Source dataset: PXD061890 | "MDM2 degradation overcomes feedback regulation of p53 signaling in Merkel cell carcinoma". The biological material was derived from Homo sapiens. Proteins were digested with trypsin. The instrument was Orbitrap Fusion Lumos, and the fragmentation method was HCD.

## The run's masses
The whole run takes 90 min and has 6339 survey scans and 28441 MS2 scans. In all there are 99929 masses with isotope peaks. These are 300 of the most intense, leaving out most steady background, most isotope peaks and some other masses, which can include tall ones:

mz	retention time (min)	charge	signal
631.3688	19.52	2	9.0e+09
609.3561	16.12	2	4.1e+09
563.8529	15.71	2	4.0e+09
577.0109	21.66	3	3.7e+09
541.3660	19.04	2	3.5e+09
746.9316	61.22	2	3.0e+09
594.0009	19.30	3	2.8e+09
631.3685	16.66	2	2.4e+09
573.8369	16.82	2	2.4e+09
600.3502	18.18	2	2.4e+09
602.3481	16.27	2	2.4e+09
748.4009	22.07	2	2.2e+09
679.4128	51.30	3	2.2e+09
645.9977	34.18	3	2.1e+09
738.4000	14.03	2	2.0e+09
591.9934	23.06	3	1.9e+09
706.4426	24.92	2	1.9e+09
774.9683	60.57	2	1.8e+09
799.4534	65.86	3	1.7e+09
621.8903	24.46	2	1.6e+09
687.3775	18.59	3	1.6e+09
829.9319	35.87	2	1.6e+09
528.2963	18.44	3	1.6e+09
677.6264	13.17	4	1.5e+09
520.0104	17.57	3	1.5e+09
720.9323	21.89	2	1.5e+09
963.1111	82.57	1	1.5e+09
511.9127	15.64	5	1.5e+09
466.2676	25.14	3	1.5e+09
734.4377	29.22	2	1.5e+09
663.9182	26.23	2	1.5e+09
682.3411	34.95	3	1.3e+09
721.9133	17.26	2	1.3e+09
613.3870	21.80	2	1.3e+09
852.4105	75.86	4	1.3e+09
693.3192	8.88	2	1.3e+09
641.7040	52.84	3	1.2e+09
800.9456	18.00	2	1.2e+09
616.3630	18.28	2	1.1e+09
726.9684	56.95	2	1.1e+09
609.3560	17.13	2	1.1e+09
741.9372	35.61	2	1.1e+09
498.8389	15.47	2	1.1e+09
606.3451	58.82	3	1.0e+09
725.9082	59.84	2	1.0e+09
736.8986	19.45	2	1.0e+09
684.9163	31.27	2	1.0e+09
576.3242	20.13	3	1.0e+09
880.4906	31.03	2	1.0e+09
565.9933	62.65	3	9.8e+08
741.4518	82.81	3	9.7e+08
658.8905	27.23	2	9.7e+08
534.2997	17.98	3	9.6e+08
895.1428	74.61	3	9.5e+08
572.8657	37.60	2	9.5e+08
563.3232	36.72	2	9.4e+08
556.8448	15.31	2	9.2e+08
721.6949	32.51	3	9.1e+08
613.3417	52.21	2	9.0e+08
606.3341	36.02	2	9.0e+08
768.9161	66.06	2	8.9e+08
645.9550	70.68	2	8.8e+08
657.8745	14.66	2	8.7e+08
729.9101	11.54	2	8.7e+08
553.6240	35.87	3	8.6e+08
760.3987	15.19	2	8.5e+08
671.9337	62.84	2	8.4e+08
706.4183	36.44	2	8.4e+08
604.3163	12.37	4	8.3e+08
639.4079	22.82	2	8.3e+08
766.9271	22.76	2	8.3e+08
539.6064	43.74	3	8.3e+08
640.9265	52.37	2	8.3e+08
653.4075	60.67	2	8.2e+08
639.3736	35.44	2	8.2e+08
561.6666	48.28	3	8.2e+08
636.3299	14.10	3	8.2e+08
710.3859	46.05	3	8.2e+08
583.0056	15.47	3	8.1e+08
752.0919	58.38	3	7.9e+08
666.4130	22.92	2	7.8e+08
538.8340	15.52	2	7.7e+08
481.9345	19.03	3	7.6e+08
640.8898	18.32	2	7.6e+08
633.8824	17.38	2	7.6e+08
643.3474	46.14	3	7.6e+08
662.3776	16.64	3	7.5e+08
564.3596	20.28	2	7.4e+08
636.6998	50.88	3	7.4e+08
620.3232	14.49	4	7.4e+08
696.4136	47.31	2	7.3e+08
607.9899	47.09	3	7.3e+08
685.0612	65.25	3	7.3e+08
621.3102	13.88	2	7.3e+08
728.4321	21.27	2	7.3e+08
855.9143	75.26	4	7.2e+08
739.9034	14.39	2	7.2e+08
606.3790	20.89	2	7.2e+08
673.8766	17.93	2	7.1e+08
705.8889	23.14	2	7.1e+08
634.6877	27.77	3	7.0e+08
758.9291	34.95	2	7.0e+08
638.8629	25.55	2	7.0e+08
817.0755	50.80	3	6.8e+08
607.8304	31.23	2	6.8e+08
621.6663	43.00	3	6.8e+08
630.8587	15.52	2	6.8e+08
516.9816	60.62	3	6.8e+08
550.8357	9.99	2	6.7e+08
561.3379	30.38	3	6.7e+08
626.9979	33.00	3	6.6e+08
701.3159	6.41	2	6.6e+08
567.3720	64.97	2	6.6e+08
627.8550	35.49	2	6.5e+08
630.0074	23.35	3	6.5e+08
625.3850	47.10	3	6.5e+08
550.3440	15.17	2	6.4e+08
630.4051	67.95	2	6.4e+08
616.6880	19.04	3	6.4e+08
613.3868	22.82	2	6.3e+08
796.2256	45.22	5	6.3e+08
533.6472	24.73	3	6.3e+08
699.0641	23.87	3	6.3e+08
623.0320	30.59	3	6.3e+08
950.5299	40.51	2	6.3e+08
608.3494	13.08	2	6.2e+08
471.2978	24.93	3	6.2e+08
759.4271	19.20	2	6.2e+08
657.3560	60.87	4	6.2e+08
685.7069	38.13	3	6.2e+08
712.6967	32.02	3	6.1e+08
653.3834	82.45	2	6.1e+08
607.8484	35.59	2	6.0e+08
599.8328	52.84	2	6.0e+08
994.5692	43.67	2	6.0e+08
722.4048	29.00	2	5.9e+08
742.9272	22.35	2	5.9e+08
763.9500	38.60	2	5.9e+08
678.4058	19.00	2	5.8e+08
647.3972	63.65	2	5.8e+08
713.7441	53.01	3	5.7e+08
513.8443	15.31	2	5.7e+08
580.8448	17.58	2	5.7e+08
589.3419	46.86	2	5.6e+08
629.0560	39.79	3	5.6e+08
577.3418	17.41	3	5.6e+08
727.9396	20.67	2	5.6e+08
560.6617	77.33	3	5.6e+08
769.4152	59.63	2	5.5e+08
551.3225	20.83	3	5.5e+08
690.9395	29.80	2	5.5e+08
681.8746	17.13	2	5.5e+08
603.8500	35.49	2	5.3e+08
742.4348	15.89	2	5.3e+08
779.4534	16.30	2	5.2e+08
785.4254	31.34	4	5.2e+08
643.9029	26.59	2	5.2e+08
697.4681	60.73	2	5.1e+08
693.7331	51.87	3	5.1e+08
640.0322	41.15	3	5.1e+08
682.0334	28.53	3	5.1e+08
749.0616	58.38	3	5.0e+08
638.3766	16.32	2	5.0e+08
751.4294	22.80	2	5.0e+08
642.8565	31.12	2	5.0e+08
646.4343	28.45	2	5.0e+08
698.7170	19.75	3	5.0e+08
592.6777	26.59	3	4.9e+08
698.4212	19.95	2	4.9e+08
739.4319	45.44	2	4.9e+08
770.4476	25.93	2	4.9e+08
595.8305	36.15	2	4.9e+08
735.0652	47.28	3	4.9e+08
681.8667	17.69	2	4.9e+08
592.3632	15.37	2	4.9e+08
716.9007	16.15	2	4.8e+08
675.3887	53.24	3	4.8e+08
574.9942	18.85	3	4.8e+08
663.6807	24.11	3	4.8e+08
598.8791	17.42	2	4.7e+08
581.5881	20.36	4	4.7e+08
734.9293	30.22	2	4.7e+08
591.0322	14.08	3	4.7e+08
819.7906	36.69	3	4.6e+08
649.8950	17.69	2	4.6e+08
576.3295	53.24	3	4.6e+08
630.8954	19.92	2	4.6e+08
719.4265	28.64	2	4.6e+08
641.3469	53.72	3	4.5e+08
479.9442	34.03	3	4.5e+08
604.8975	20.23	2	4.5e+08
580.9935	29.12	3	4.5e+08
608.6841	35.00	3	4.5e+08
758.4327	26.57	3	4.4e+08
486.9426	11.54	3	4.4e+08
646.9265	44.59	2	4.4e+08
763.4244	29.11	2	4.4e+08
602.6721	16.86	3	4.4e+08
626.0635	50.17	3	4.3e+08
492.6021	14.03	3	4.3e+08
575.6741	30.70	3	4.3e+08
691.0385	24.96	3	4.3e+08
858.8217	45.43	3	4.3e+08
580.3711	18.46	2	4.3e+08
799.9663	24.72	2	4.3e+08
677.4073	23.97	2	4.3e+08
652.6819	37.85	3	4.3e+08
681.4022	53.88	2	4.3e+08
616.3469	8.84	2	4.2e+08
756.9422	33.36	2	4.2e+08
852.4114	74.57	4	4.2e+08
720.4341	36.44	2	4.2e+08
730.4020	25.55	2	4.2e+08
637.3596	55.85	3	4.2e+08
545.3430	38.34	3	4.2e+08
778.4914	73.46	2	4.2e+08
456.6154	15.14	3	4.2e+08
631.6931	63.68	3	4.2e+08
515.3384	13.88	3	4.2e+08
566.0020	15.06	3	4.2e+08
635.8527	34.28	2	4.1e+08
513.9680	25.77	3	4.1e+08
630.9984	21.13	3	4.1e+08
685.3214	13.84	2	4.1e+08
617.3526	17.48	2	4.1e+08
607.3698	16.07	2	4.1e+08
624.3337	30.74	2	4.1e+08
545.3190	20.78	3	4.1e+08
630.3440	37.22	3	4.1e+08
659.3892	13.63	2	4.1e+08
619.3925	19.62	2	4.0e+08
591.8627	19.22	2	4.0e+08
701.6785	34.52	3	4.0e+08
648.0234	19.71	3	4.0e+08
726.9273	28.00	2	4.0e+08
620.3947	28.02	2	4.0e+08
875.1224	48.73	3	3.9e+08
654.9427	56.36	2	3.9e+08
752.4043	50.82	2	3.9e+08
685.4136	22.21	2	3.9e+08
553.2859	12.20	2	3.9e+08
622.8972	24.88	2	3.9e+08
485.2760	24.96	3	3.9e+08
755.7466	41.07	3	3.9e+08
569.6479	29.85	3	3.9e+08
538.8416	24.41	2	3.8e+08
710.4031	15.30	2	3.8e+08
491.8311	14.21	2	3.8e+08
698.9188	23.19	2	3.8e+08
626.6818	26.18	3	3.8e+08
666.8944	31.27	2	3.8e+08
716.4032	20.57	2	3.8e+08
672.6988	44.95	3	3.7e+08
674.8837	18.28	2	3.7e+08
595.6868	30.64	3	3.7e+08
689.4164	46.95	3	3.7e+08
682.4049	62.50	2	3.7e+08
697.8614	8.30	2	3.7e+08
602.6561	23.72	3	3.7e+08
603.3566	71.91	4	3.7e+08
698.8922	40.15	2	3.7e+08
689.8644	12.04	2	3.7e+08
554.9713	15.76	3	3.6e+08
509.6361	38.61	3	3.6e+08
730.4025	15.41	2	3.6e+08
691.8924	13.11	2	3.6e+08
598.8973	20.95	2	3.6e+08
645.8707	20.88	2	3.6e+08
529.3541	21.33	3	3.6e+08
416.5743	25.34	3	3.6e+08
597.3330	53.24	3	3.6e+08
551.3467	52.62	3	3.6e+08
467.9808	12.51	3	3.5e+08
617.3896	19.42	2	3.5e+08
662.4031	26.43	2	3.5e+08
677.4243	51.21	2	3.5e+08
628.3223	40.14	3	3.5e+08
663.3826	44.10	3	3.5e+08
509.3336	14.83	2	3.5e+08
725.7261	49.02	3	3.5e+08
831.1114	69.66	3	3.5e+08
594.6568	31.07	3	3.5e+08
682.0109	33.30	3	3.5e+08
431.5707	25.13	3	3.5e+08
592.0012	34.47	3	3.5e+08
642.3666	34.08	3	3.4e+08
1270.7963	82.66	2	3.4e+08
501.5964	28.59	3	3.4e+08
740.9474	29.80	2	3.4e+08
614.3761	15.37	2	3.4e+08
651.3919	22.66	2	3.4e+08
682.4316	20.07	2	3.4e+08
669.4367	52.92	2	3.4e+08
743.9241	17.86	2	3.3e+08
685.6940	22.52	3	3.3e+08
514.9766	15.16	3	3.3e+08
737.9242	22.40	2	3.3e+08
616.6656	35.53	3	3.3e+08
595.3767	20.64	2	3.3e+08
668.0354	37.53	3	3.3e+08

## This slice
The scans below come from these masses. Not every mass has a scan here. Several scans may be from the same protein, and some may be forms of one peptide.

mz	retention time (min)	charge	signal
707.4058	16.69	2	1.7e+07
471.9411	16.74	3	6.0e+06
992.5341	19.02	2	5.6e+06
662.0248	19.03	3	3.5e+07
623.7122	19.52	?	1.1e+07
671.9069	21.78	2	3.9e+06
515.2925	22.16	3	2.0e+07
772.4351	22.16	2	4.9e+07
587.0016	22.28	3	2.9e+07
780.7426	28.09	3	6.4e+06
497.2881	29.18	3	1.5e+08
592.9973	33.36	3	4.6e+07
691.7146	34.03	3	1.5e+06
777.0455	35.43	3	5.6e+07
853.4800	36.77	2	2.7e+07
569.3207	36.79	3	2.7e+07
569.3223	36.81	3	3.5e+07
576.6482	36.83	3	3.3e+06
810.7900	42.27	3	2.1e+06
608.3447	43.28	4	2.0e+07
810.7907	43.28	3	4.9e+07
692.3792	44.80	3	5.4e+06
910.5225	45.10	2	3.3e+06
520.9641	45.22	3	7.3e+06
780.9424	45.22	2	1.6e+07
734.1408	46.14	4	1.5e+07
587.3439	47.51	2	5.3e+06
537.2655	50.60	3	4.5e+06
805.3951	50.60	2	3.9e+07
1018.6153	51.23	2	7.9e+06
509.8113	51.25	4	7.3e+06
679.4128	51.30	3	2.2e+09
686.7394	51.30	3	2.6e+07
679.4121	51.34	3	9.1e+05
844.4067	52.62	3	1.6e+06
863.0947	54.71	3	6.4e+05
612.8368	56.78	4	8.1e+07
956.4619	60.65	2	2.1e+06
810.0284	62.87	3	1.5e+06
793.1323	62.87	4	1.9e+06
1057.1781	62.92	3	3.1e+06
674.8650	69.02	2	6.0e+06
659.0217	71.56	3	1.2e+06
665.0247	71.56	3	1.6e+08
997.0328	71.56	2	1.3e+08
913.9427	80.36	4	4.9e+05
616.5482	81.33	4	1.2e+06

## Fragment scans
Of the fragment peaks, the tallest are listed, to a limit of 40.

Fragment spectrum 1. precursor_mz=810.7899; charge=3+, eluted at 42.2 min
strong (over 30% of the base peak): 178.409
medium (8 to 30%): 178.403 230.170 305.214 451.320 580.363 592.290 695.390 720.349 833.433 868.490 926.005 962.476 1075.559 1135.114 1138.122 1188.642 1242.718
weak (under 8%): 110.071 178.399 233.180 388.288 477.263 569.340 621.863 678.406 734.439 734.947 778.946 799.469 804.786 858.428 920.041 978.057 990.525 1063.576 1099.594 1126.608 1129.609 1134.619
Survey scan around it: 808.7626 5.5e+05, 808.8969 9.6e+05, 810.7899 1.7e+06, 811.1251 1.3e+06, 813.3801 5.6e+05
Ranked matches: {"[TMTpro]-GDDQLELIK[TMTpro]DDEK[TMTpro]": "firm"}
Protein: Heterogeneous nuclear ribonucleoproteins C1/C2 (HNRNPC, P07910) (or a close relative)
Peak labels:
451.32	y1
580.36	y2
695.39	y3
1242.72	y5
621.86	y5^2
678.41	y6^2
734.95	y7^2
799.47	y8^2
920.04	y10^2
477.26	b2
592.29	b3
720.35	b4
833.43	b5
962.48	b6
1075.56	b7
1188.64	b8
868.49	b10^2
926.01	b11^2
990.53	b12^2
804.79	parent-18^3
305.21	tag ion

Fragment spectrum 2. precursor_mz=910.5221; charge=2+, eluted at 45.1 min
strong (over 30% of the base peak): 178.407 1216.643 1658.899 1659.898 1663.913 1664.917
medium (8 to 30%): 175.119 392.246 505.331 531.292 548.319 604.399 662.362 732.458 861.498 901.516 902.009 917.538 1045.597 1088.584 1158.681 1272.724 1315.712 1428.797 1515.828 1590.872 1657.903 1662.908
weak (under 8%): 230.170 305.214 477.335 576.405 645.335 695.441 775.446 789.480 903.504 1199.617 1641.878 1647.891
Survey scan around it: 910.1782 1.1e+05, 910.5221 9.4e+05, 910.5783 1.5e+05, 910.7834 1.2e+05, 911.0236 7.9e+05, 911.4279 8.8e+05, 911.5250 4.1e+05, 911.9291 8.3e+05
Ranked matches: {"[TMTpro]-SLVQGQQLNPYLR": "firm"}
Protein: Ubiquitin-protein ligase E3A (UBE3A, Q05086)
Peak labels:
175.12	y1
548.32	y4
662.36	y5
775.45	y6
903.50	y7
1088.58	y9
1216.64	y10
1315.71	y11
1428.80	y12
392.25	b1
505.33	b2
604.40	b3
732.46	b4
789.48	b5
917.54	b6
1045.60	b7
1158.68	b8
1272.72	b9
531.29	y4-17
645.34	y5-17
1199.62	y10-17
477.34	a2
576.41	a3
901.52	parent-18^2
902.01	parent-17^2
305.21	tag ion

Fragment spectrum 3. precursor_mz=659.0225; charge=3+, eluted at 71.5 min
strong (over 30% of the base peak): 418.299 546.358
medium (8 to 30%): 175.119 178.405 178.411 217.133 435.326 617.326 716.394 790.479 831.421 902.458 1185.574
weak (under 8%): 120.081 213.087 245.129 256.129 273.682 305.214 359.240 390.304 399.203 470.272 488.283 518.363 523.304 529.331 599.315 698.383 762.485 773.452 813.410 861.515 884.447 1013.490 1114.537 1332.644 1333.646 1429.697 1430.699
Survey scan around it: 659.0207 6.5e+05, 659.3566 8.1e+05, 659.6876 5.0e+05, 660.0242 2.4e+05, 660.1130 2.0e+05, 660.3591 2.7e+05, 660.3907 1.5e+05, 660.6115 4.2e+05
Ranked matches: {"[TMTpro]-LQPFATE[Dehydrated]ADVEEALR": "tentative", "[TMTpro]-LQPFAT[Dehydrated]EADVEEALR": "tentative"}
Positional isomers that this scan does not fully resolve.
Protein: DNA replication licensing factor MCM5 (MCM5, P33992)
Peak labels, assuming the first:
175.12	y1
359.24	y3
488.28	y4
617.33	y5
716.39	y6
831.42	y7
902.46	y8
1013.49	y9
1114.54	y10
1185.57	y11
1332.64	y12
1429.70	y13
418.30	b1
546.36	b2
790.48	b4
861.52	b5
470.27	y4-18
599.32	y5-18
698.38	y6-18
813.41	y7-18
884.45	y8-18
529.33	b2-17
773.45	b4-17
390.30	a1
518.36	a2
762.49	a4
213.09	TE[Dehydrated] internal
217.13	PF-28 internal
245.13	PF internal
120.08	imm(F)
305.21	tag ion
1333.65	y12 13C
1430.70	y13 13C

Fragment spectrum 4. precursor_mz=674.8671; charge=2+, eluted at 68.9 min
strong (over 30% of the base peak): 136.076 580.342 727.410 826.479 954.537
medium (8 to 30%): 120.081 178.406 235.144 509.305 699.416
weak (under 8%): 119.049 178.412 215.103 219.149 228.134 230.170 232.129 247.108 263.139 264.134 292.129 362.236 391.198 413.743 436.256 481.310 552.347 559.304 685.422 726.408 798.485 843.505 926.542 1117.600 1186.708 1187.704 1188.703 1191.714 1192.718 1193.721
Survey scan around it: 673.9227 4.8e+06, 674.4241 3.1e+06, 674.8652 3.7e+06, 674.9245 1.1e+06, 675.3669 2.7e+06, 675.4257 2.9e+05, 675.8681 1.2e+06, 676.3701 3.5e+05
Ranked matches: {"[TMTpro]-GFAFVQYVN": "firm"}
Protein: Heterogeneous nuclear ribonucleoproteins C1/C2 (HNRNPC, P07910)
Peak labels:
232.13	y2
362.24	b1
509.31	b2
580.34	b3
727.41	b4
826.48	b5
954.54	b6
1117.60	b7
215.10	y2-17
481.31	a2
552.35	a3
699.42	a4
798.49	a5
926.54	a6
228.13	VQ internal
235.14	YV-28 internal
263.14	YV internal
264.13	QY-28 internal
292.13	QY internal
391.20	VQY internal
120.08	imm(F)
136.08	imm(Y)

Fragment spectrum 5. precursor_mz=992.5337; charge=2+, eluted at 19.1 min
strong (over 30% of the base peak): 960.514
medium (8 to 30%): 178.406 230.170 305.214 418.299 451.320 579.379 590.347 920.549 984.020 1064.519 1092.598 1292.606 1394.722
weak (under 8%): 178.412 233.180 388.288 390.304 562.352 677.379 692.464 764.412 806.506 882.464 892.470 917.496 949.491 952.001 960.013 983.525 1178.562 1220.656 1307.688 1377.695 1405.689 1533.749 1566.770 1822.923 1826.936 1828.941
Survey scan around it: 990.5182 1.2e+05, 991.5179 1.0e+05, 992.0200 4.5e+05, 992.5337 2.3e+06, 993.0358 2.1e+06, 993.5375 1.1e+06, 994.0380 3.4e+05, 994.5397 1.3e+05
Ranked matches: {"[TMTpro]-IGDSSQGDNNLQK[TMTpro]": "firm"}
Protein: Ubiquitin-protein ligase E3A (UBE3A, Q05086)
Peak labels:
451.32	y1
579.38	y2
692.46	y3
806.51	y4
920.55	y5
1092.60	y7
1220.66	y8
1307.69	y9
1394.72	y10
1566.77	y12
418.30	b1
590.35	b3
677.38	b4
764.41	b5
892.47	b6
949.49	b7
1064.52	b8
1178.56	b9
1292.61	b10
1405.69	b11
1533.75	b12
1377.70	y10-17
390.30	a1
562.35	a3
983.53	parent-18^2
984.02	parent-17^2
305.21	tag ion

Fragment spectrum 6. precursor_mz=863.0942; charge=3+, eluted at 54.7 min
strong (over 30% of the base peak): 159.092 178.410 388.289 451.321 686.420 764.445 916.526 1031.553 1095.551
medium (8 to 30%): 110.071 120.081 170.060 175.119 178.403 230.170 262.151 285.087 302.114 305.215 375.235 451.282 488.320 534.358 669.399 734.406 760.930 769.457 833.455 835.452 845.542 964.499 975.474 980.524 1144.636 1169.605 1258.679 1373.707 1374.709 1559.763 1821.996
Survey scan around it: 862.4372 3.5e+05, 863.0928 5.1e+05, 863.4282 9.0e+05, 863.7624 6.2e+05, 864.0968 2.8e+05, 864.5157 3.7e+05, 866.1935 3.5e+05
Ranked matches: {"WDETK[TMTpro]GEDNIDFM[Oxidation]PTILSR": "firm"}
Protein: DNA replication licensing factor MCM5 (MCM5, P33992)
Peak labels:
175.12	y1
262.15	y2
375.24	y3
488.32	y4
686.42	y6
833.46	y7
980.52	y8
1095.55	y9
302.11	b2
964.50	b5
669.40	y6-17
769.46	y7-64
916.53	y8-64
1031.55	y9-64
1144.64	y10-64
1258.68	y11-64
1373.71	y12-64
1559.76	y14-64
734.41	K[TMTpro]GED internal
120.08	imm(F)
159.09	imm(W)
305.22	tag ion
1374.71	y12-64 13C

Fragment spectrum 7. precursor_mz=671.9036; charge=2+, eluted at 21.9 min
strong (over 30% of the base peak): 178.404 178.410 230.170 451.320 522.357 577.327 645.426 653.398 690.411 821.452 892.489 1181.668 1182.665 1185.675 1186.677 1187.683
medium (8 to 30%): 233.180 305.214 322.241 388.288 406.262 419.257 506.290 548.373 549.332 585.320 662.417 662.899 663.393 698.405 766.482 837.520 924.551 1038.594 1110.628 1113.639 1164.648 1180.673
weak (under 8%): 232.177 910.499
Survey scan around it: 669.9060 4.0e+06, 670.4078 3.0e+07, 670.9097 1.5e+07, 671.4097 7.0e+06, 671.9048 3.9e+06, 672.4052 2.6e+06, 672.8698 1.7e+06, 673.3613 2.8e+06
Ranked matches: {"[TMTpro]-NSALMAK[TMTpro]": "firm"}
Protein: Pleiotropic regulator 1 (PLRG1, O43660)
Peak labels:
451.32	y1
522.36	y2
653.40	y3
766.48	y4
837.52	y5
924.55	y6
419.26	b1
506.29	b2
577.33	b3
690.41	b4
821.45	b5
892.49	b6
549.33	a3
662.42	a4
662.90	parent-18^2
663.39	parent-17^2
305.21	tag ion

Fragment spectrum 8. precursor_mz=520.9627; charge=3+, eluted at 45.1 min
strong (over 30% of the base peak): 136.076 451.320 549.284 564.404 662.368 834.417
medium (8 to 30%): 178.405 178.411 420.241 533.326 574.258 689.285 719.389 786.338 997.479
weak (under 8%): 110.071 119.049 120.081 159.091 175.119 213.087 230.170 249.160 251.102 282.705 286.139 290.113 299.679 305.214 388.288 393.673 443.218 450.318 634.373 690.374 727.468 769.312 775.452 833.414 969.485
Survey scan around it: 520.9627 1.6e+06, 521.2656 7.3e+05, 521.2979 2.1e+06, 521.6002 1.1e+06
Ranked matches: {"[TMTpro]-DELGDYLK[TMTpro]": "firm"}
Protein: Large ribosomal subunit protein mL46 (MRPL46, Q9H2W6)
Peak labels:
451.32	y1
564.40	y2
282.71	y2^2
727.47	y3
420.24	b1
549.28	b2
662.37	b3
719.39	b4
834.42	b5
997.48	b6
634.37	a3
969.49	a6
286.14	LGD internal
136.08	imm(Y)
305.21	tag ion

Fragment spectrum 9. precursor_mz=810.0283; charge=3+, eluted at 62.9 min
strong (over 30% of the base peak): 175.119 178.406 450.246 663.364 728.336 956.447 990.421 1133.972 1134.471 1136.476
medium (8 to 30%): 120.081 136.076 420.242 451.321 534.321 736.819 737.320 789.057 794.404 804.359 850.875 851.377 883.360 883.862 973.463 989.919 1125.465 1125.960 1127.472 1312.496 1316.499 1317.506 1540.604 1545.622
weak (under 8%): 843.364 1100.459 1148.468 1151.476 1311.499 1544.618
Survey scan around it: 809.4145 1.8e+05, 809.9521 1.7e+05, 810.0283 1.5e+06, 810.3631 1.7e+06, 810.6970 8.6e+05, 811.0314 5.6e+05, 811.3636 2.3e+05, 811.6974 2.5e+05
Ranked matches: {"[TMTpro]-SAAEMYGSSFDLDYDFQR with a sodium ion in place of a proton (+21.982 Da); the site is not settled": "tentative"}
Protein: a variant or close relative of Heterogeneous nuclear ribonucleoproteins C1/C2 (HNRNPC, P07910), if the peptide is right
Peak labels:
175.12	y1
450.25	y3
728.34	y5
843.36	y6
956.45	y7
883.36	y14^2
534.32	b3
663.36	b4
794.40	b5
804.36	parent-17^3
120.08	imm(F)
136.08	imm(Y)
883.86	y14^2 13C

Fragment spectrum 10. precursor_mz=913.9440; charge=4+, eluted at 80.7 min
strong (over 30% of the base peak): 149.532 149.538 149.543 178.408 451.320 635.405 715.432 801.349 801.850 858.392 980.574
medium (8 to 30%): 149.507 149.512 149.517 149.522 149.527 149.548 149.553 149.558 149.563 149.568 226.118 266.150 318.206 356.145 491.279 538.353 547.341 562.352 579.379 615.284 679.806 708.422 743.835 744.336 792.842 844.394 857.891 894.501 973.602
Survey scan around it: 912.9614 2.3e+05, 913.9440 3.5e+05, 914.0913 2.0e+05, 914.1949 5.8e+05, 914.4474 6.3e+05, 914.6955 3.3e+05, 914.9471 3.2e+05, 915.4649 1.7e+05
Ranked matches: {"[TMTpro]-ADLHDEEDEQDILLAQDLEDM[Oxidation]WEQK[TMTpro]": "good"}
Protein: Large ribosomal subunit protein mL46 (MRPL46, Q9H2W6)
Peak labels:
451.32	y1
579.38	y2
708.42	y3
894.50	y4
491.28	b2
615.28	b8^2
679.81	b9^2
743.84	b10^2
801.35	b11^2
857.89	b12^2
562.35	y2-17
792.84	b11-17^2
744.34	b10^2 13C
801.85	b11^2 13C
858.39	b12^2 13C

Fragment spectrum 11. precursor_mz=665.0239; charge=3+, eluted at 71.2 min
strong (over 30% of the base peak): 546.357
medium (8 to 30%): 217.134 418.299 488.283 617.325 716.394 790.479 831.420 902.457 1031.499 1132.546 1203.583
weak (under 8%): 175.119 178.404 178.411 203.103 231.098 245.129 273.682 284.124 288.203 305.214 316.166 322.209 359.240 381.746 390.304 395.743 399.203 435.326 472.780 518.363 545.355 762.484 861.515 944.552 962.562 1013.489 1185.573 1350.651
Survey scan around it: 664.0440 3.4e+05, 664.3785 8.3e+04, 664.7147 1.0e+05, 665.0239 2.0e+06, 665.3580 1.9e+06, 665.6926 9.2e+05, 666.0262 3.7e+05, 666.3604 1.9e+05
Ranked matches: {"[TMTpro]-LQPFATEADVEEALR": "firm"}
Protein: DNA replication licensing factor MCM5 (MCM5, P33992)
Peak labels:
175.12	y1
288.20	y2
359.24	y3
488.28	y4
617.33	y5
716.39	y6
831.42	y7
902.46	y8
1031.50	y9
1132.55	y10
1203.58	y11
1350.65	y12
418.30	b1
546.36	b2
790.48	b4
861.52	b5
962.56	b6
1013.49	y9-18
1185.57	y11-18
944.55	b6-18
390.30	a1
518.36	a2
762.48	a4
203.10	TE-28 internal
217.13	PF-28 internal
231.10	TE internal
245.13	PF internal
316.17	PFA internal
305.21	tag ion

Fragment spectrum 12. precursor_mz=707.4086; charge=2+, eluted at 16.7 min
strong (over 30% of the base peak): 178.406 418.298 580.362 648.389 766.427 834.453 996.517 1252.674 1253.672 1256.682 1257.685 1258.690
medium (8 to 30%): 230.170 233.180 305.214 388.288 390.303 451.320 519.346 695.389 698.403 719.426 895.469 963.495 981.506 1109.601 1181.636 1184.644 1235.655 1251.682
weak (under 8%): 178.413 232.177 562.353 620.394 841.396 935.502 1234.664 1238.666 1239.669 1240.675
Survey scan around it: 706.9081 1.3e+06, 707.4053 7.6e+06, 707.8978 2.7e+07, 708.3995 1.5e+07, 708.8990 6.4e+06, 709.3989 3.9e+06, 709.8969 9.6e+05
Ranked matches: {"[TMTpro]-ITEADEK[TMTpro]": "firm"}
Protein: Large ribosomal subunit protein mL46 (MRPL46, Q9H2W6)
Peak labels:
451.32	y1
580.36	y2
695.39	y3
766.43	y4
895.47	y5
996.52	y6
418.30	b1
519.35	b2
648.39	b3
719.43	b4
834.45	b5
963.50	b6
562.35	y2-18
390.30	a1
620.39	a3
935.50	a6
698.40	parent-18^2
305.21	tag ion

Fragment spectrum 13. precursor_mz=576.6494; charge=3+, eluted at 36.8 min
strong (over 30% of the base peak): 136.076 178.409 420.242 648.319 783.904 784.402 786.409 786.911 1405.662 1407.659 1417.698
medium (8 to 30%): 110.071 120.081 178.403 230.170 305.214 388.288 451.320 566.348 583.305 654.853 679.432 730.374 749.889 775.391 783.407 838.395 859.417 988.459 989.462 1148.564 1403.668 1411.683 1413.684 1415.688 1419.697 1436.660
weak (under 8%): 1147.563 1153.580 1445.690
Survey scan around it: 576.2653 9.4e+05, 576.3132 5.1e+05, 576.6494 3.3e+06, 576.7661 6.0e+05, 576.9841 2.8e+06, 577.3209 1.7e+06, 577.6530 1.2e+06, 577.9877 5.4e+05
Ranked matches: {"[TMTpro]-DVTYLTEEK[TMTpro] with a sodium ion in place of a proton (+21.982 Da); the site is not settled": "tentative"}
Protein: Ubiquitin-protein ligase E3A (UBE3A, Q05086), if the peptide is right
Peak labels:
451.32	y1
654.85	y8^2
420.24	b1
136.08	imm(Y)
305.21	tag ion

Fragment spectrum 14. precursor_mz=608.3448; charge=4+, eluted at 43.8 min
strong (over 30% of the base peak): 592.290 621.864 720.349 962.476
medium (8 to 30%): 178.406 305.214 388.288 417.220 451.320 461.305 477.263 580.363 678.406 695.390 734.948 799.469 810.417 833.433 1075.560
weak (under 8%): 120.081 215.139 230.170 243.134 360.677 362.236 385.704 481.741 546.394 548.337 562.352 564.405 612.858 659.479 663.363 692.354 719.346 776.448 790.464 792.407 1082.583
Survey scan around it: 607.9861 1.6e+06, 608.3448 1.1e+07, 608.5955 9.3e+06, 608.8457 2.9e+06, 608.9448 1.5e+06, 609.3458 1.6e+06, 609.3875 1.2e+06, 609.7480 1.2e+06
Same neutral mass as scan 1, in a different charge state, but 2 min later. Recurring here: scan 1's b7, y1, y2, y3, y5^2, y6^2, y7^2 and y8^2.
Ranked matches: {"[TMTpro]-GDDQLELIK[TMTpro]DDEK[TMTpro]": "firm"}
Protein: Heterogeneous nuclear ribonucleoproteins C1/C2 (HNRNPC, P07910) (or a close relative)
Peak labels:
451.32	y1
580.36	y2
695.39	y3
810.42	y4
621.86	y5^2
678.41	y6^2
734.95	y7^2
799.47	y8^2
362.24	b1
477.26	b2
592.29	b3
720.35	b4
833.43	b5
962.48	b6
1075.56	b7
562.35	y2-18
792.41	y4-18
612.86	y5-18^2
790.46	y8-18^2
692.35	a4
215.14	LE-28 internal
243.13	LE internal
546.39	IK[TMTpro] internal
548.34	K[TMTpro]D internal
659.48	LIK[TMTpro] internal
663.36	K[TMTpro]DD internal
776.45	IK[TMTpro]DD internal
305.21	tag ion

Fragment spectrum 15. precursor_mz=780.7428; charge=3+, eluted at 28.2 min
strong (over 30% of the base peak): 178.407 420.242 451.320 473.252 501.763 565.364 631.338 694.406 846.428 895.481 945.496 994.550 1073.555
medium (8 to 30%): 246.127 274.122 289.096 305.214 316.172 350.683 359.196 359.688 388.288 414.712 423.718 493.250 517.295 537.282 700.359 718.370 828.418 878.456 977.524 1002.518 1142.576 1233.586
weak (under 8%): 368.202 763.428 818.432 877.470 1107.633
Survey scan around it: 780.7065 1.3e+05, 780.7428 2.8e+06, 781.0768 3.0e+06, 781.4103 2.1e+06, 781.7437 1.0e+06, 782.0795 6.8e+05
Ranked matches: {"[TMTpro]-DPNSQVGAC[Carbamidomethyl]IVNSENK[TMTpro]": "firm"}
Protein: Deoxycytidylate deaminase (DCTD, P32321)
Peak labels:
451.32	y1
565.36	y2
694.41	y3
895.48	y5
994.55	y6
1107.63	y7
420.24	b1
517.30	b2
631.34	b3
718.37	b4
846.43	b5
945.50	b6
1002.52	b7
1073.56	b8
1233.59	b9
763.43	y4-18
877.47	y5-18
878.46	y5-17
977.52	y6-17
700.36	b4-18
828.42	b5-18
818.43	a5
246.13	C[Carbamidomethyl]I-28 internal
274.12	C[Carbamidomethyl]I internal
289.10	GAC[Carbamidomethyl] internal
305.21	tag ion

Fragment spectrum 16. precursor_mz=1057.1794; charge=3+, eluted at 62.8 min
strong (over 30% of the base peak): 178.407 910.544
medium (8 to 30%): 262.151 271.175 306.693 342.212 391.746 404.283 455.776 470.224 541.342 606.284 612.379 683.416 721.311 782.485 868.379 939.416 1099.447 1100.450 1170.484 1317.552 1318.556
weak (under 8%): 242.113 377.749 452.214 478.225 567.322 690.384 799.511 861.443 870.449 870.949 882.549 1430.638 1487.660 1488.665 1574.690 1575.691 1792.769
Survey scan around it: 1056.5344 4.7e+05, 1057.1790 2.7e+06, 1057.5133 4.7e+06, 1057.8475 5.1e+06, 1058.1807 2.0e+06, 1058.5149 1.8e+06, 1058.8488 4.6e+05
Ranked matches: {"[TMTpro]-VHAAVQPGSLDSESGIFAC[Carbamidomethyl]AFDQSESR": "firm"}
Protein: Pleiotropic regulator 1 (PLRG1, O43660)
Peak labels:
262.15	y2
478.23	y4
606.28	y5
721.31	y6
868.38	y7
939.42	y8
1099.45	y9
1170.48	y10
1317.55	y11
1430.64	y12
1487.66	y13
1574.69	y14
404.28	b1
541.34	b2
271.18	b2^2
612.38	b3
306.69	b3^2
683.42	b4
342.21	b4^2
782.49	b5
391.75	b5^2
910.54	b6
455.78	b6^2
690.38	b11^2
870.45	b15^2
567.32	b9-18^2
861.44	b15-18^2
882.55	a6
242.11	PGS internal
470.22	PGSLD internal
870.95	b15^2 13C
1100.45	y9 13C
1318.56	y11 13C
1575.69	y14 13C

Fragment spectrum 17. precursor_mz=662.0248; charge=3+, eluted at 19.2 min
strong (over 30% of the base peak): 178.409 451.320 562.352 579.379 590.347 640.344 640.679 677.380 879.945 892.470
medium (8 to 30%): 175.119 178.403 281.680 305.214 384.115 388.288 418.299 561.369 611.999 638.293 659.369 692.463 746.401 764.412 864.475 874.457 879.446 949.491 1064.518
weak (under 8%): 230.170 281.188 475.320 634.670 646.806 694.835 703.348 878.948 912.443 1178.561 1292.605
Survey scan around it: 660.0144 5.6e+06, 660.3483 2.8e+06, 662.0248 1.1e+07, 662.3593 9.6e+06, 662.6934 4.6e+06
The same neutral mass as scan 5, in a different charge state and at about the same time. The peaks in common include that scan's b6, b7, b8, b9, b10, y1, y2 and y3.
Ranked matches: {"[TMTpro]-IGDSSQGDNNLQK[TMTpro]": "firm"}
Protein: Ubiquitin-protein ligase E3A (UBE3A, Q05086)
Peak labels:
451.32	y1
579.38	y2
692.46	y3
418.30	b1
475.32	b2
590.35	b3
677.38	b4
764.41	b5
892.47	b6
949.49	b7
1064.52	b8
1178.56	b9
1292.61	b10
561.37	y2-18
281.68	y2-17^2
659.37	b4-18
746.40	b5-18
874.46	b6-18
562.35	a3
864.48	a6
305.21	tag ion

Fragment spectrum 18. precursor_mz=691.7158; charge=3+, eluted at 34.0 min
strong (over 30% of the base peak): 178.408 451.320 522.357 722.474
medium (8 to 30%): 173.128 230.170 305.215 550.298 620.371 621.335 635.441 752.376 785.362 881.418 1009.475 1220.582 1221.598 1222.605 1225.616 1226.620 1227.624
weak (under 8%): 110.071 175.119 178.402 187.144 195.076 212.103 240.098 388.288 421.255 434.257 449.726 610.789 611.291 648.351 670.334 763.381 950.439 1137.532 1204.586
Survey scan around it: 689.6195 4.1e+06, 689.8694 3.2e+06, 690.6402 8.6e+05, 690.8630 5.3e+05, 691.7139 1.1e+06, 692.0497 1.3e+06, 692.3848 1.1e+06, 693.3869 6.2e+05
Ranked matches: {"VAIHEAMEQQTISIAK[TMTpro]": "firm"}
Protein: DNA replication licensing factor MCM5 (MCM5, P33992)
Peak labels:
451.32	y1
522.36	y2
635.44	y3
722.47	y4
421.26	b4
550.30	b5
621.34	b6
752.38	b7
881.42	b8
1009.48	b9
1137.53	b10
1220.58	b11-18
610.79	b11-18^2
110.07	imm(H)
305.22	tag ion
611.29	b11-18^2 13C

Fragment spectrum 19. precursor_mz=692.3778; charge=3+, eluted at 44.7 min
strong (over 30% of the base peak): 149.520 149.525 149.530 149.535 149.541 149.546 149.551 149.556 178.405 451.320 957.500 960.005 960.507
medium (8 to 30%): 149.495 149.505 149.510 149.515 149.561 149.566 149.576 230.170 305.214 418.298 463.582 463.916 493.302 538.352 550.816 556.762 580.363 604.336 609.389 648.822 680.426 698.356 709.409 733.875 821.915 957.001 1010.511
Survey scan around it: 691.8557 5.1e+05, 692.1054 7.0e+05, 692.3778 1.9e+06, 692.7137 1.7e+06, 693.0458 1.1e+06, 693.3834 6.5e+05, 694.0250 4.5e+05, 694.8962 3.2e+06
Ranked matches: {"[TMTpro]-NLVNDDDAIVAASK[TMTpro], carrying a sodium ion in place of a proton (+21.982 Da) at an undetermined site": "tentative"}
Protein: Ubiquitin-protein ligase E3A (UBE3A, Q05086), if the peptide is right
Peak labels:
451.32	y1
538.35	y2
609.39	y3
680.43	y4
550.82	y8^2
957.50	b6-18
305.21	tag ion

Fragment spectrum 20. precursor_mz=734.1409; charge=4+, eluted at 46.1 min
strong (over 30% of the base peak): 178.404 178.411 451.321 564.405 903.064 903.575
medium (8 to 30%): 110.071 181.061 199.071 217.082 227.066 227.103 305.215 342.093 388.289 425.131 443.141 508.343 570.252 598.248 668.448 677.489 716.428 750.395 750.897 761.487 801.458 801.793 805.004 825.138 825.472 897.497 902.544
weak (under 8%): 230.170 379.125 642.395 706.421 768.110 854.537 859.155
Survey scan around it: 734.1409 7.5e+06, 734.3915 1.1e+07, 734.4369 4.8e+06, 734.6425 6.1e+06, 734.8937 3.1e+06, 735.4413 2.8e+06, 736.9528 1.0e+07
Ranked matches: {"EDDTATEETHPVSWK[TMTpro]PEIIK[TMTpro]": "firm"}
Protein: Pleiotropic regulator 1 (PLRG1, O43660)
Peak labels:
451.32	y1
564.41	y2
677.49	y3
668.45	y6^2
761.49	y7^2
805.00	y8^2
854.54	y9^2
903.06	y10^2
801.46	y15^3
825.14	y16^3
227.07	b2-18
342.09	b3-18
443.14	b4-18
217.08	a2
227.10	PE internal
706.42	SWK[TMTpro] internal
902.54	PVSWK[TMTpro] internal
110.07	imm(H)
305.22	tag ion
801.79	y15^3 13C
825.47	y16^3 13C

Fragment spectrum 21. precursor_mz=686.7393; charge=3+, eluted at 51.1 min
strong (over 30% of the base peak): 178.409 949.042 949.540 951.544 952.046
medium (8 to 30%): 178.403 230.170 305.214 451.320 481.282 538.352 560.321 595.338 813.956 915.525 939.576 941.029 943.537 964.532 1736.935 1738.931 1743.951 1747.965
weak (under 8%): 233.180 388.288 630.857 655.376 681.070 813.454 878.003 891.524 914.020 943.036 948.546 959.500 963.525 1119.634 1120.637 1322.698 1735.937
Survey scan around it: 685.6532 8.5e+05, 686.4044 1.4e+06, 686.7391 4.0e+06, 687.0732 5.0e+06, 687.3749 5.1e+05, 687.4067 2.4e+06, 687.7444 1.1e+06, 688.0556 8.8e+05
Ranked matches: {"[TMTpro]-K[TMTpro]SDVEAIFSK[TMTpro] and a sodium ion in place of a proton (+21.982 Da), position not fixed by the fragments": "tentative"}
Protein: Heterogeneous nuclear ribonucleoproteins C1/C2 (HNRNPC, P07910) (or a close relative), if the peptide is right
Peak labels:
451.32	y1
538.35	y2
1119.63	y7
560.32	y7^2
939.58	b3
595.34	b5^2
630.86	b6^2
681.07	parent-17^3
305.21	tag ion
1120.64	y7 13C

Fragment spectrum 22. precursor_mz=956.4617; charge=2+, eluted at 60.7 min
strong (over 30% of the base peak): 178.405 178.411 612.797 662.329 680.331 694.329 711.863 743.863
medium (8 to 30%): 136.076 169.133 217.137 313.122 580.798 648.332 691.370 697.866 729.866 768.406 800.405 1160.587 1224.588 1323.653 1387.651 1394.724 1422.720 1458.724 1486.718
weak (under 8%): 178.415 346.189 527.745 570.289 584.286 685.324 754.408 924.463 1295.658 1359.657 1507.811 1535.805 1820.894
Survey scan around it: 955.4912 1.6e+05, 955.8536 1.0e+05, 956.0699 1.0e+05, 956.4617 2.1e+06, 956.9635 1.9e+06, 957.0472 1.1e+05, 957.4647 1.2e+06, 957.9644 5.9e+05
Ranked matches: {"[TMTpro]-RDDM[Oxidation]ESLGYVLMY": "firm"}
Protein: Casein kinase I isoform alpha (CSNK1A1, P48729)
Peak labels:
313.12	y2
691.37	b3
527.75	b6^2
584.29	b7^2
1224.59	b8
612.80	b8^2
1387.65	b9
694.33	b9^2
1486.72	b10
743.86	b10^2
800.41	b11^2
1160.59	b8-64
1323.65	b9-64
685.32	b9-18^2
1422.72	b10-64
1535.81	b11-64
1359.66	a9
1458.72	a10
924.46	parent-64^2
136.08	imm(Y)

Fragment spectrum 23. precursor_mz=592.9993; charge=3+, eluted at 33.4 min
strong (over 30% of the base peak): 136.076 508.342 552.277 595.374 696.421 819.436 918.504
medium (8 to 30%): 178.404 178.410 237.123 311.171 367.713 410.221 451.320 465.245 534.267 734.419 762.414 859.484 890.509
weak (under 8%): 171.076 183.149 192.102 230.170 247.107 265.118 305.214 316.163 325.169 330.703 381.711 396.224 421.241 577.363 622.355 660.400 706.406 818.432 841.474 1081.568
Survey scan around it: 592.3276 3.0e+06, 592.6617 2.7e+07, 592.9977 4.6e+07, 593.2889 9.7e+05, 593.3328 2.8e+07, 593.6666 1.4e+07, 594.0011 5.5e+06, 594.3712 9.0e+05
Ranked matches: {"[TMTpro]-C[Carbamidomethyl]SPIGVYTSGK[TMTpro]": "firm"}
Protein: DNA replication licensing factor MCM5 (MCM5, P33992)
Peak labels:
451.32	y1
508.34	y2
595.37	y3
696.42	y4
859.48	y5
465.25	b1
552.28	b2
762.41	b4
819.44	b5
918.50	b6
1081.57	b7
577.36	y3-18
841.47	y5-18
421.24	y5-18^2
534.27	b2-18
734.42	a4
890.51	a6
237.12	YT-28 internal
247.11	YT-18 internal
265.12	YT internal
136.08	imm(Y)
305.21	tag ion

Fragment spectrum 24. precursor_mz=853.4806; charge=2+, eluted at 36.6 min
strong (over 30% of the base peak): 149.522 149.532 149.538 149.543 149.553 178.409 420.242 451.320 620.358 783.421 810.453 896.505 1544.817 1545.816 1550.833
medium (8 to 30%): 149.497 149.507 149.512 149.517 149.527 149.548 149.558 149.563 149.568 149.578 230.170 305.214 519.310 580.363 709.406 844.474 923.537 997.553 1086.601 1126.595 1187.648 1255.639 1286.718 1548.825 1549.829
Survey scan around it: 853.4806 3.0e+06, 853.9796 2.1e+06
Ranked matches: {"[TMTpro]-DVTYLTEEK[TMTpro]": "firm"}
Protein: Ubiquitin-protein ligase E3A (UBE3A, Q05086)
Peak labels:
451.32	y1
580.36	y2
709.41	y3
810.45	y4
923.54	y5
1086.60	y6
1187.65	y7
1286.72	y8
420.24	b1
519.31	b2
620.36	b3
783.42	b4
896.51	b5
997.55	b6
1126.60	b7
1255.64	b8
844.47	parent-18^2
305.21	tag ion

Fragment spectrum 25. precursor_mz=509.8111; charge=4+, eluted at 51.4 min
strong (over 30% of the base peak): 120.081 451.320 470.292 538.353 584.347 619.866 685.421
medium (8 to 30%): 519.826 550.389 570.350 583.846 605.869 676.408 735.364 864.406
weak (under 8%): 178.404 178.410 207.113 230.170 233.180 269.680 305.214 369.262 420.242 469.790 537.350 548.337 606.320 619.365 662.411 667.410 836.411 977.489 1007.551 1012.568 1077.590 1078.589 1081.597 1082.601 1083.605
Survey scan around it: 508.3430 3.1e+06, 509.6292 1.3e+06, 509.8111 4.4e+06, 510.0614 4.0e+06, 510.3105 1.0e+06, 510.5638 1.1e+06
Ranked matches: {"[TMTpro]-K[TMTpro]SDVEAIFSK[TMTpro]": "firm"}
Protein: Heterogeneous nuclear ribonucleoproteins C1/C2 (HNRNPC, P07910) (or a close relative)
Peak labels:
451.32	y1
538.35	y2
269.68	y2^2
685.42	y3
369.26	b1^2
470.29	b3^2
519.83	b4^2
584.35	b5^2
619.87	b6^2
676.41	b7^2
667.41	y3-18
120.08	imm(F)
305.21	tag ion

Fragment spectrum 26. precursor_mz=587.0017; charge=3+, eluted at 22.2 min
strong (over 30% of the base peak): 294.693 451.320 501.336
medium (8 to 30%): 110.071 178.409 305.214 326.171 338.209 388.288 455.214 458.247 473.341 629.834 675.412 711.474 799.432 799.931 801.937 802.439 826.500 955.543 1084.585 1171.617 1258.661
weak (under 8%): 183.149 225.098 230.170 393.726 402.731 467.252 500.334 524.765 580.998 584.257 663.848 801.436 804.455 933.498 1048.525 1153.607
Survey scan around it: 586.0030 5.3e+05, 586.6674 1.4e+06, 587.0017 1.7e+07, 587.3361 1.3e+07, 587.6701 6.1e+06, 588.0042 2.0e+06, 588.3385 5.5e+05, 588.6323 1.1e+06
Ranked matches: {"[TMTpro]-PVPLDEESHK[TMTpro]": "firm"}
Protein: Pleiotropic regulator 1 (PLRG1, O43660)
Peak labels:
451.32	y1
294.69	y2^2
675.41	y3
338.21	y3^2
804.46	y4
402.73	y4^2
933.50	y5
467.25	y5^2
1048.53	y6
524.77	y6^2
1258.66	y8
629.83	y8^2
501.34	b2
711.47	b4
826.50	b5
955.54	b6
1084.59	b7
1171.62	b8
393.73	y4-18^2
458.25	y5-18^2
1153.61	b8-18
473.34	a2
581.00	parent-18^3
225.10	SH internal
326.17	PLD internal
455.21	PLDE internal
584.26	PLDEE internal
110.07	imm(H)
305.21	tag ion

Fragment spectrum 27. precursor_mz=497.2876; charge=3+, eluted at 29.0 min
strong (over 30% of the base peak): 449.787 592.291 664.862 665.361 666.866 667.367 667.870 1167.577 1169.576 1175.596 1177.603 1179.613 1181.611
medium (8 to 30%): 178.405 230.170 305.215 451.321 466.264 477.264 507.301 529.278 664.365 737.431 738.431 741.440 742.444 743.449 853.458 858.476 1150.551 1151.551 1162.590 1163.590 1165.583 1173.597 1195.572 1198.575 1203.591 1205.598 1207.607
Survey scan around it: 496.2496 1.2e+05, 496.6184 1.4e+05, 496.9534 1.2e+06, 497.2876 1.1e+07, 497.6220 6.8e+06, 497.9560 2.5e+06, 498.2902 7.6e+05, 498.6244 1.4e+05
Ranked matches: no reliable match

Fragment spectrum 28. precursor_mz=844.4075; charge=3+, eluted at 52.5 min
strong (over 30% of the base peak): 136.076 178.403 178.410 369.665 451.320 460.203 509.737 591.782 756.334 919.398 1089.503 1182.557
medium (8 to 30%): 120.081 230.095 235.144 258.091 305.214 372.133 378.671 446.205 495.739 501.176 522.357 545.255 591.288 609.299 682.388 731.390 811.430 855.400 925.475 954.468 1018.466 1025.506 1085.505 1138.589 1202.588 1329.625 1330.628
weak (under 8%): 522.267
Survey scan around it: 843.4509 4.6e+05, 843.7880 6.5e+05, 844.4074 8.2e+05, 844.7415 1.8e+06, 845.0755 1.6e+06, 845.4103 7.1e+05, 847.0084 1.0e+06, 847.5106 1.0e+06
Ranked matches: {"[TMTpro]-GC[Carbamidomethyl]SM[Oxidation]YVALFPC[Carbamidomethyl]NEC[Carbamidomethyl]AK[TMTpro]": "firm"}
Protein: Deoxycytidylate deaminase (DCTD, P32321)
Peak labels:
451.32	y1
522.36	y2
682.39	y3
811.43	y4
925.48	y5
1085.51	y6
1182.56	y7
591.78	y7^2
1329.63	y8
522.27	b2
609.30	b3
756.33	b4
919.40	b5
1018.47	b6
1089.50	b7
1202.59	b8
591.29	b3-18
855.40	b5-64
954.47	b6-64
1025.51	b7-64
1138.59	b8-64
230.10	PC[Carbamidomethyl]-28 internal
258.09	PC[Carbamidomethyl] internal
372.13	PC[Carbamidomethyl]N internal
501.18	PC[Carbamidomethyl]NE internal
120.08	imm(F)
136.08	imm(Y)
305.21	tag ion
1330.63	y8 13C

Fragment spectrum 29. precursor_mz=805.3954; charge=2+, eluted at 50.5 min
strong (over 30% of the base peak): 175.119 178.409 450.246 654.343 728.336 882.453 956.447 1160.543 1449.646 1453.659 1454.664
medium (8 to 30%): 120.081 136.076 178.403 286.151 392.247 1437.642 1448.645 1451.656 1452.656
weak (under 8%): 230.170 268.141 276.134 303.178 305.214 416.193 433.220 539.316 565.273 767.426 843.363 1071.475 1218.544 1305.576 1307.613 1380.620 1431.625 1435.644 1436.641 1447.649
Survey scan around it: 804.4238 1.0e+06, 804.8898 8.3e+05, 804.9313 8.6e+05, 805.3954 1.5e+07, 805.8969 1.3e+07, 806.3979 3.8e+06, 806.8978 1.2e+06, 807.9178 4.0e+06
Ranked matches: {"[TMTpro]-SFDLDYDFQR": "firm"}
Protein: Heterogeneous nuclear ribonucleoproteins C1/C2 (HNRNPC, P07910)
Peak labels:
175.12	y1
303.18	y2
450.25	y3
565.27	y4
728.34	y5
843.36	y6
956.45	y7
1071.48	y8
1218.54	y9
392.25	b1
539.32	b2
654.34	b3
767.43	b4
882.45	b5
1160.54	b7
1307.61	b8
286.15	y2-17
433.22	y3-17
276.13	FQ internal
120.08	imm(F)
136.08	imm(Y)
305.21	tag ion

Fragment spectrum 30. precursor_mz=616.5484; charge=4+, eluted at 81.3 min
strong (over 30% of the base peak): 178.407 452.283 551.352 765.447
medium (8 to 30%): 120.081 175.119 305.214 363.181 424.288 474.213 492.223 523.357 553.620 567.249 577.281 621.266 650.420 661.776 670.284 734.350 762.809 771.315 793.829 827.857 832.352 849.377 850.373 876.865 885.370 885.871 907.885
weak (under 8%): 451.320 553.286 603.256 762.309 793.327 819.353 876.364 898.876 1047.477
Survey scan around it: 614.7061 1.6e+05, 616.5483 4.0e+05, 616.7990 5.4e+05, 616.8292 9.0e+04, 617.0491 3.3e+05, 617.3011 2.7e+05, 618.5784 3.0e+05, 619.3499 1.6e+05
Ranked matches: {"[TMTpro]-FVVDLSDQVAPTDIEEGMR with a calcium ion in place of two protons (+37.947 Da); the site is not settled": "good"}
Protein: 26S proteasome regulatory subunit 7 (PSMC2, P35998)
Peak labels:
175.12	y1
363.18	y3
492.22	y4
621.27	y5
734.35	y6
849.38	y7
1047.48	y9
793.33	y14^2
452.28	b1
551.35	b2
650.42	b3
765.45	b4
474.21	y4-18
603.26	y5-18
832.35	y7-17
898.88	y16-17^2
424.29	a1
523.36	a2
120.08	imm(F)
305.21	tag ion
793.83	y14^2 13C

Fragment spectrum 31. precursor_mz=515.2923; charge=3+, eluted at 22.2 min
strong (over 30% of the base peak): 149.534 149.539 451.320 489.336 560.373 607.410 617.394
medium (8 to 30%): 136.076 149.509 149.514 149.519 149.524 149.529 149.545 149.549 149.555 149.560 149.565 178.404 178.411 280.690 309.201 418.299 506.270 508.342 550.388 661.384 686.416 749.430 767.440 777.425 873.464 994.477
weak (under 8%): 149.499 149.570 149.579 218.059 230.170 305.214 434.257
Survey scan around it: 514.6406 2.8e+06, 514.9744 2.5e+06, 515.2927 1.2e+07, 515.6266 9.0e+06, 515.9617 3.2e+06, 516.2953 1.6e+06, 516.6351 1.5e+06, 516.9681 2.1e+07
Ranked matches: {"[TMTpro]-LAAGC[Carbamidomethyl]C[Carbamidomethyl]GVK[TMTpro]": "firm"}
Protein: AMMECR1-like protein (AMMECR1L, Q6DCA0)
Peak labels:
451.32	y1
550.39	y2
607.41	y3
767.44	y4
418.30	b1
489.34	b2
560.37	b3
617.39	b4
777.43	b5
994.48	b7
749.43	y4-18
218.06	GC[Carbamidomethyl] internal
305.21	tag ion

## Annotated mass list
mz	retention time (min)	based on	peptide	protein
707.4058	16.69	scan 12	[TMTpro]-ITEADEK[TMTpro]	MRPL46
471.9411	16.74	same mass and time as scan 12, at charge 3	[TMTpro]-ITEADEK[TMTpro]	MRPL46
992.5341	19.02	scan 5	[TMTpro]-IGDSSQGDNNLQK[TMTpro]	UBE3A
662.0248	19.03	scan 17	[TMTpro]-IGDSSQGDNNLQK[TMTpro]	UBE3A
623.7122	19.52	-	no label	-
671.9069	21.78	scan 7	[TMTpro]-NSALMAK[TMTpro]	PLRG1
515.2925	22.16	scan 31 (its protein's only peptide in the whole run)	[TMTpro]-LAAGC[Carbamidomethyl]C[Carbamidomethyl]GVK[TMTpro]	AMMECR1L (rests on one peptide)
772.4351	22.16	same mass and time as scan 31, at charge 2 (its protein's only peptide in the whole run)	[TMTpro]-LAAGC[Carbamidomethyl]C[Carbamidomethyl]GVK[TMTpro]	AMMECR1L (rests on one peptide)
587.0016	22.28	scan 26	[TMTpro]-PVPLDEESHK[TMTpro]	PLRG1
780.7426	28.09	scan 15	[TMTpro]-DPNSQVGAC[Carbamidomethyl]IVNSENK[TMTpro]	DCTD
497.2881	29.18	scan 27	no label	-
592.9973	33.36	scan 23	[TMTpro]-C[Carbamidomethyl]SPIGVYTSGK[TMTpro]	MCM5
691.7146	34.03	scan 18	VAIHEAMEQQTISIAK[TMTpro]	MCM5
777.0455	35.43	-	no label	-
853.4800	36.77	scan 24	[TMTpro]-DVTYLTEEK[TMTpro]	UBE3A
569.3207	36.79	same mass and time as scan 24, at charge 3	[TMTpro]-DVTYLTEEK[TMTpro]	UBE3A
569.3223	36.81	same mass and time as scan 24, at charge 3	[TMTpro]-DVTYLTEEK[TMTpro]	UBE3A
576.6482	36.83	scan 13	[TMTpro]-DVTYLTEEK[TMTpro] with a sodium ion in place of a proton (+21.982 Da); the site is not settled (only a guess)	UBE3A, if the peptide is right
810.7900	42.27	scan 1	[TMTpro]-GDDQLELIK[TMTpro]DDEK[TMTpro]	HNRNPC (or a close relative)
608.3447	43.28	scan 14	[TMTpro]-GDDQLELIK[TMTpro]DDEK[TMTpro]	HNRNPC (or a close relative)
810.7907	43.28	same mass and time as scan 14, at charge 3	[TMTpro]-GDDQLELIK[TMTpro]DDEK[TMTpro]	HNRNPC (or a close relative)
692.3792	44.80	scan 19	[TMTpro]-NLVNDDDAIVAASK[TMTpro] with a sodium ion in place of a proton (+21.982 Da); the site is not settled (only a guess)	UBE3A, if the peptide is right
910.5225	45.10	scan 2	[TMTpro]-SLVQGQQLNPYLR	UBE3A
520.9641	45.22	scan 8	[TMTpro]-DELGDYLK[TMTpro]	MRPL46
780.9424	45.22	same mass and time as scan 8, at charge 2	[TMTpro]-DELGDYLK[TMTpro]	MRPL46
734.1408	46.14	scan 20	EDDTATEETHPVSWK[TMTpro]PEIIK[TMTpro]	PLRG1
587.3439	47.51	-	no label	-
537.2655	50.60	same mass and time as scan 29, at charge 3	[TMTpro]-SFDLDYDFQR	HNRNPC
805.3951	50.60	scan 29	[TMTpro]-SFDLDYDFQR	HNRNPC
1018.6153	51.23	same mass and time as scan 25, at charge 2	[TMTpro]-K[TMTpro]SDVEAIFSK[TMTpro]	HNRNPC (or a close relative)
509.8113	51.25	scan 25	[TMTpro]-K[TMTpro]SDVEAIFSK[TMTpro]	HNRNPC (or a close relative)
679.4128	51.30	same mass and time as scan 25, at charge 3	[TMTpro]-K[TMTpro]SDVEAIFSK[TMTpro]	HNRNPC (or a close relative)
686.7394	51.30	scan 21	[TMTpro]-K[TMTpro]SDVEAIFSK[TMTpro] with a sodium ion in place of a proton (+21.982 Da) (unlocalised) (only a guess)	HNRNPC (or a close relative), if the peptide is right
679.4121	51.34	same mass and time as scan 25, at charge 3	[TMTpro]-K[TMTpro]SDVEAIFSK[TMTpro]	HNRNPC (or a close relative)
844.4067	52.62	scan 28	[TMTpro]-GC[Carbamidomethyl]SM[Oxidation]YVALFPC[Carbamidomethyl]NEC[Carbamidomethyl]AK[TMTpro]	DCTD
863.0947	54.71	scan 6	WDETK[TMTpro]GEDNIDFM[Oxidation]PTILSR	MCM5
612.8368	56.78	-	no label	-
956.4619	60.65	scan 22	[TMTpro]-RDDM[Oxidation]ESLGYVLMY	CSNK1A1
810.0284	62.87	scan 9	[TMTpro]-SAAEMYGSSFDLDYDFQR + a sodium ion in place of a proton (+21.982 Da) (site open) (only a guess)	a variant or close relative of HNRNPC, if the peptide is right
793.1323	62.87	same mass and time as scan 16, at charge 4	[TMTpro]-VHAAVQPGSLDSESGIFAC[Carbamidomethyl]AFDQSESR	PLRG1
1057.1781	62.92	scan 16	[TMTpro]-VHAAVQPGSLDSESGIFAC[Carbamidomethyl]AFDQSESR	PLRG1
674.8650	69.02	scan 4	[TMTpro]-GFAFVQYVN	HNRNPC
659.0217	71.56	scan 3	[TMTpro]-LQPFATE[Dehydrated]ADVEEALR (site uncertain)	MCM5
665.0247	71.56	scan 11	[TMTpro]-LQPFATEADVEEALR	MCM5
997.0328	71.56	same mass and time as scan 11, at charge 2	[TMTpro]-LQPFATEADVEEALR	MCM5
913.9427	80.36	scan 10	[TMTpro]-ADLHDEEDEQDILLAQDLEDM[Oxidation]WEQK[TMTpro]	MRPL46
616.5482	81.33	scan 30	[TMTpro]-FVVDLSDQVAPTDIEEGMR with a calcium ion in place of two protons (+37.947 Da); the site is not settled	PSMC2

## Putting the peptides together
- Scans 1, 4, 14, 25 and 29: 4 peptides of Heterogeneous nuclear ribonucleoproteins C1/C2 (HNRNPC, P07910). These scans cover residues 30-39, 51-59, 121-130 and 276-288 of its 306 residues. 2 of the peptides could also come from a close relative. Scans 9 and 21 may belong here too.
- Scans 2, 5, 17 and 24: 3 peptides of Ubiquitin-protein ligase E3A (UBE3A, Q05086). These scans cover residues 124-132, 214-226 and 512-524 of its 875 residues. Scans 13 and 19 may belong here too.
- Scans 3, 6, 11, 18 and 23: 4 peptides of DNA replication licensing factor MCM5 (MCM5, P33992). These scans cover residues 397-407, 456-471, 495-513 and 628-642 of its 734 residues.
- Scans 7, 16, 20 and 26: 4 peptides of Pleiotropic regulator 1 (PLRG1, O43660). These scans cover residues 32-41, 174-180, 450-476 and 491-510 of its 514 residues.
- Scans 8, 10 and 12: 3 peptides of Large ribosomal subunit protein mL46 (MRPL46, Q9H2W6). These scans cover residues 103-127, 137-143 and 258-265 of its 279 residues.
- Scans 15 and 28: 2 peptides of Deoxycytidylate deaminase (DCTD, P32321). These scans cover residues 32-47 and 100-115 of its 178 residues.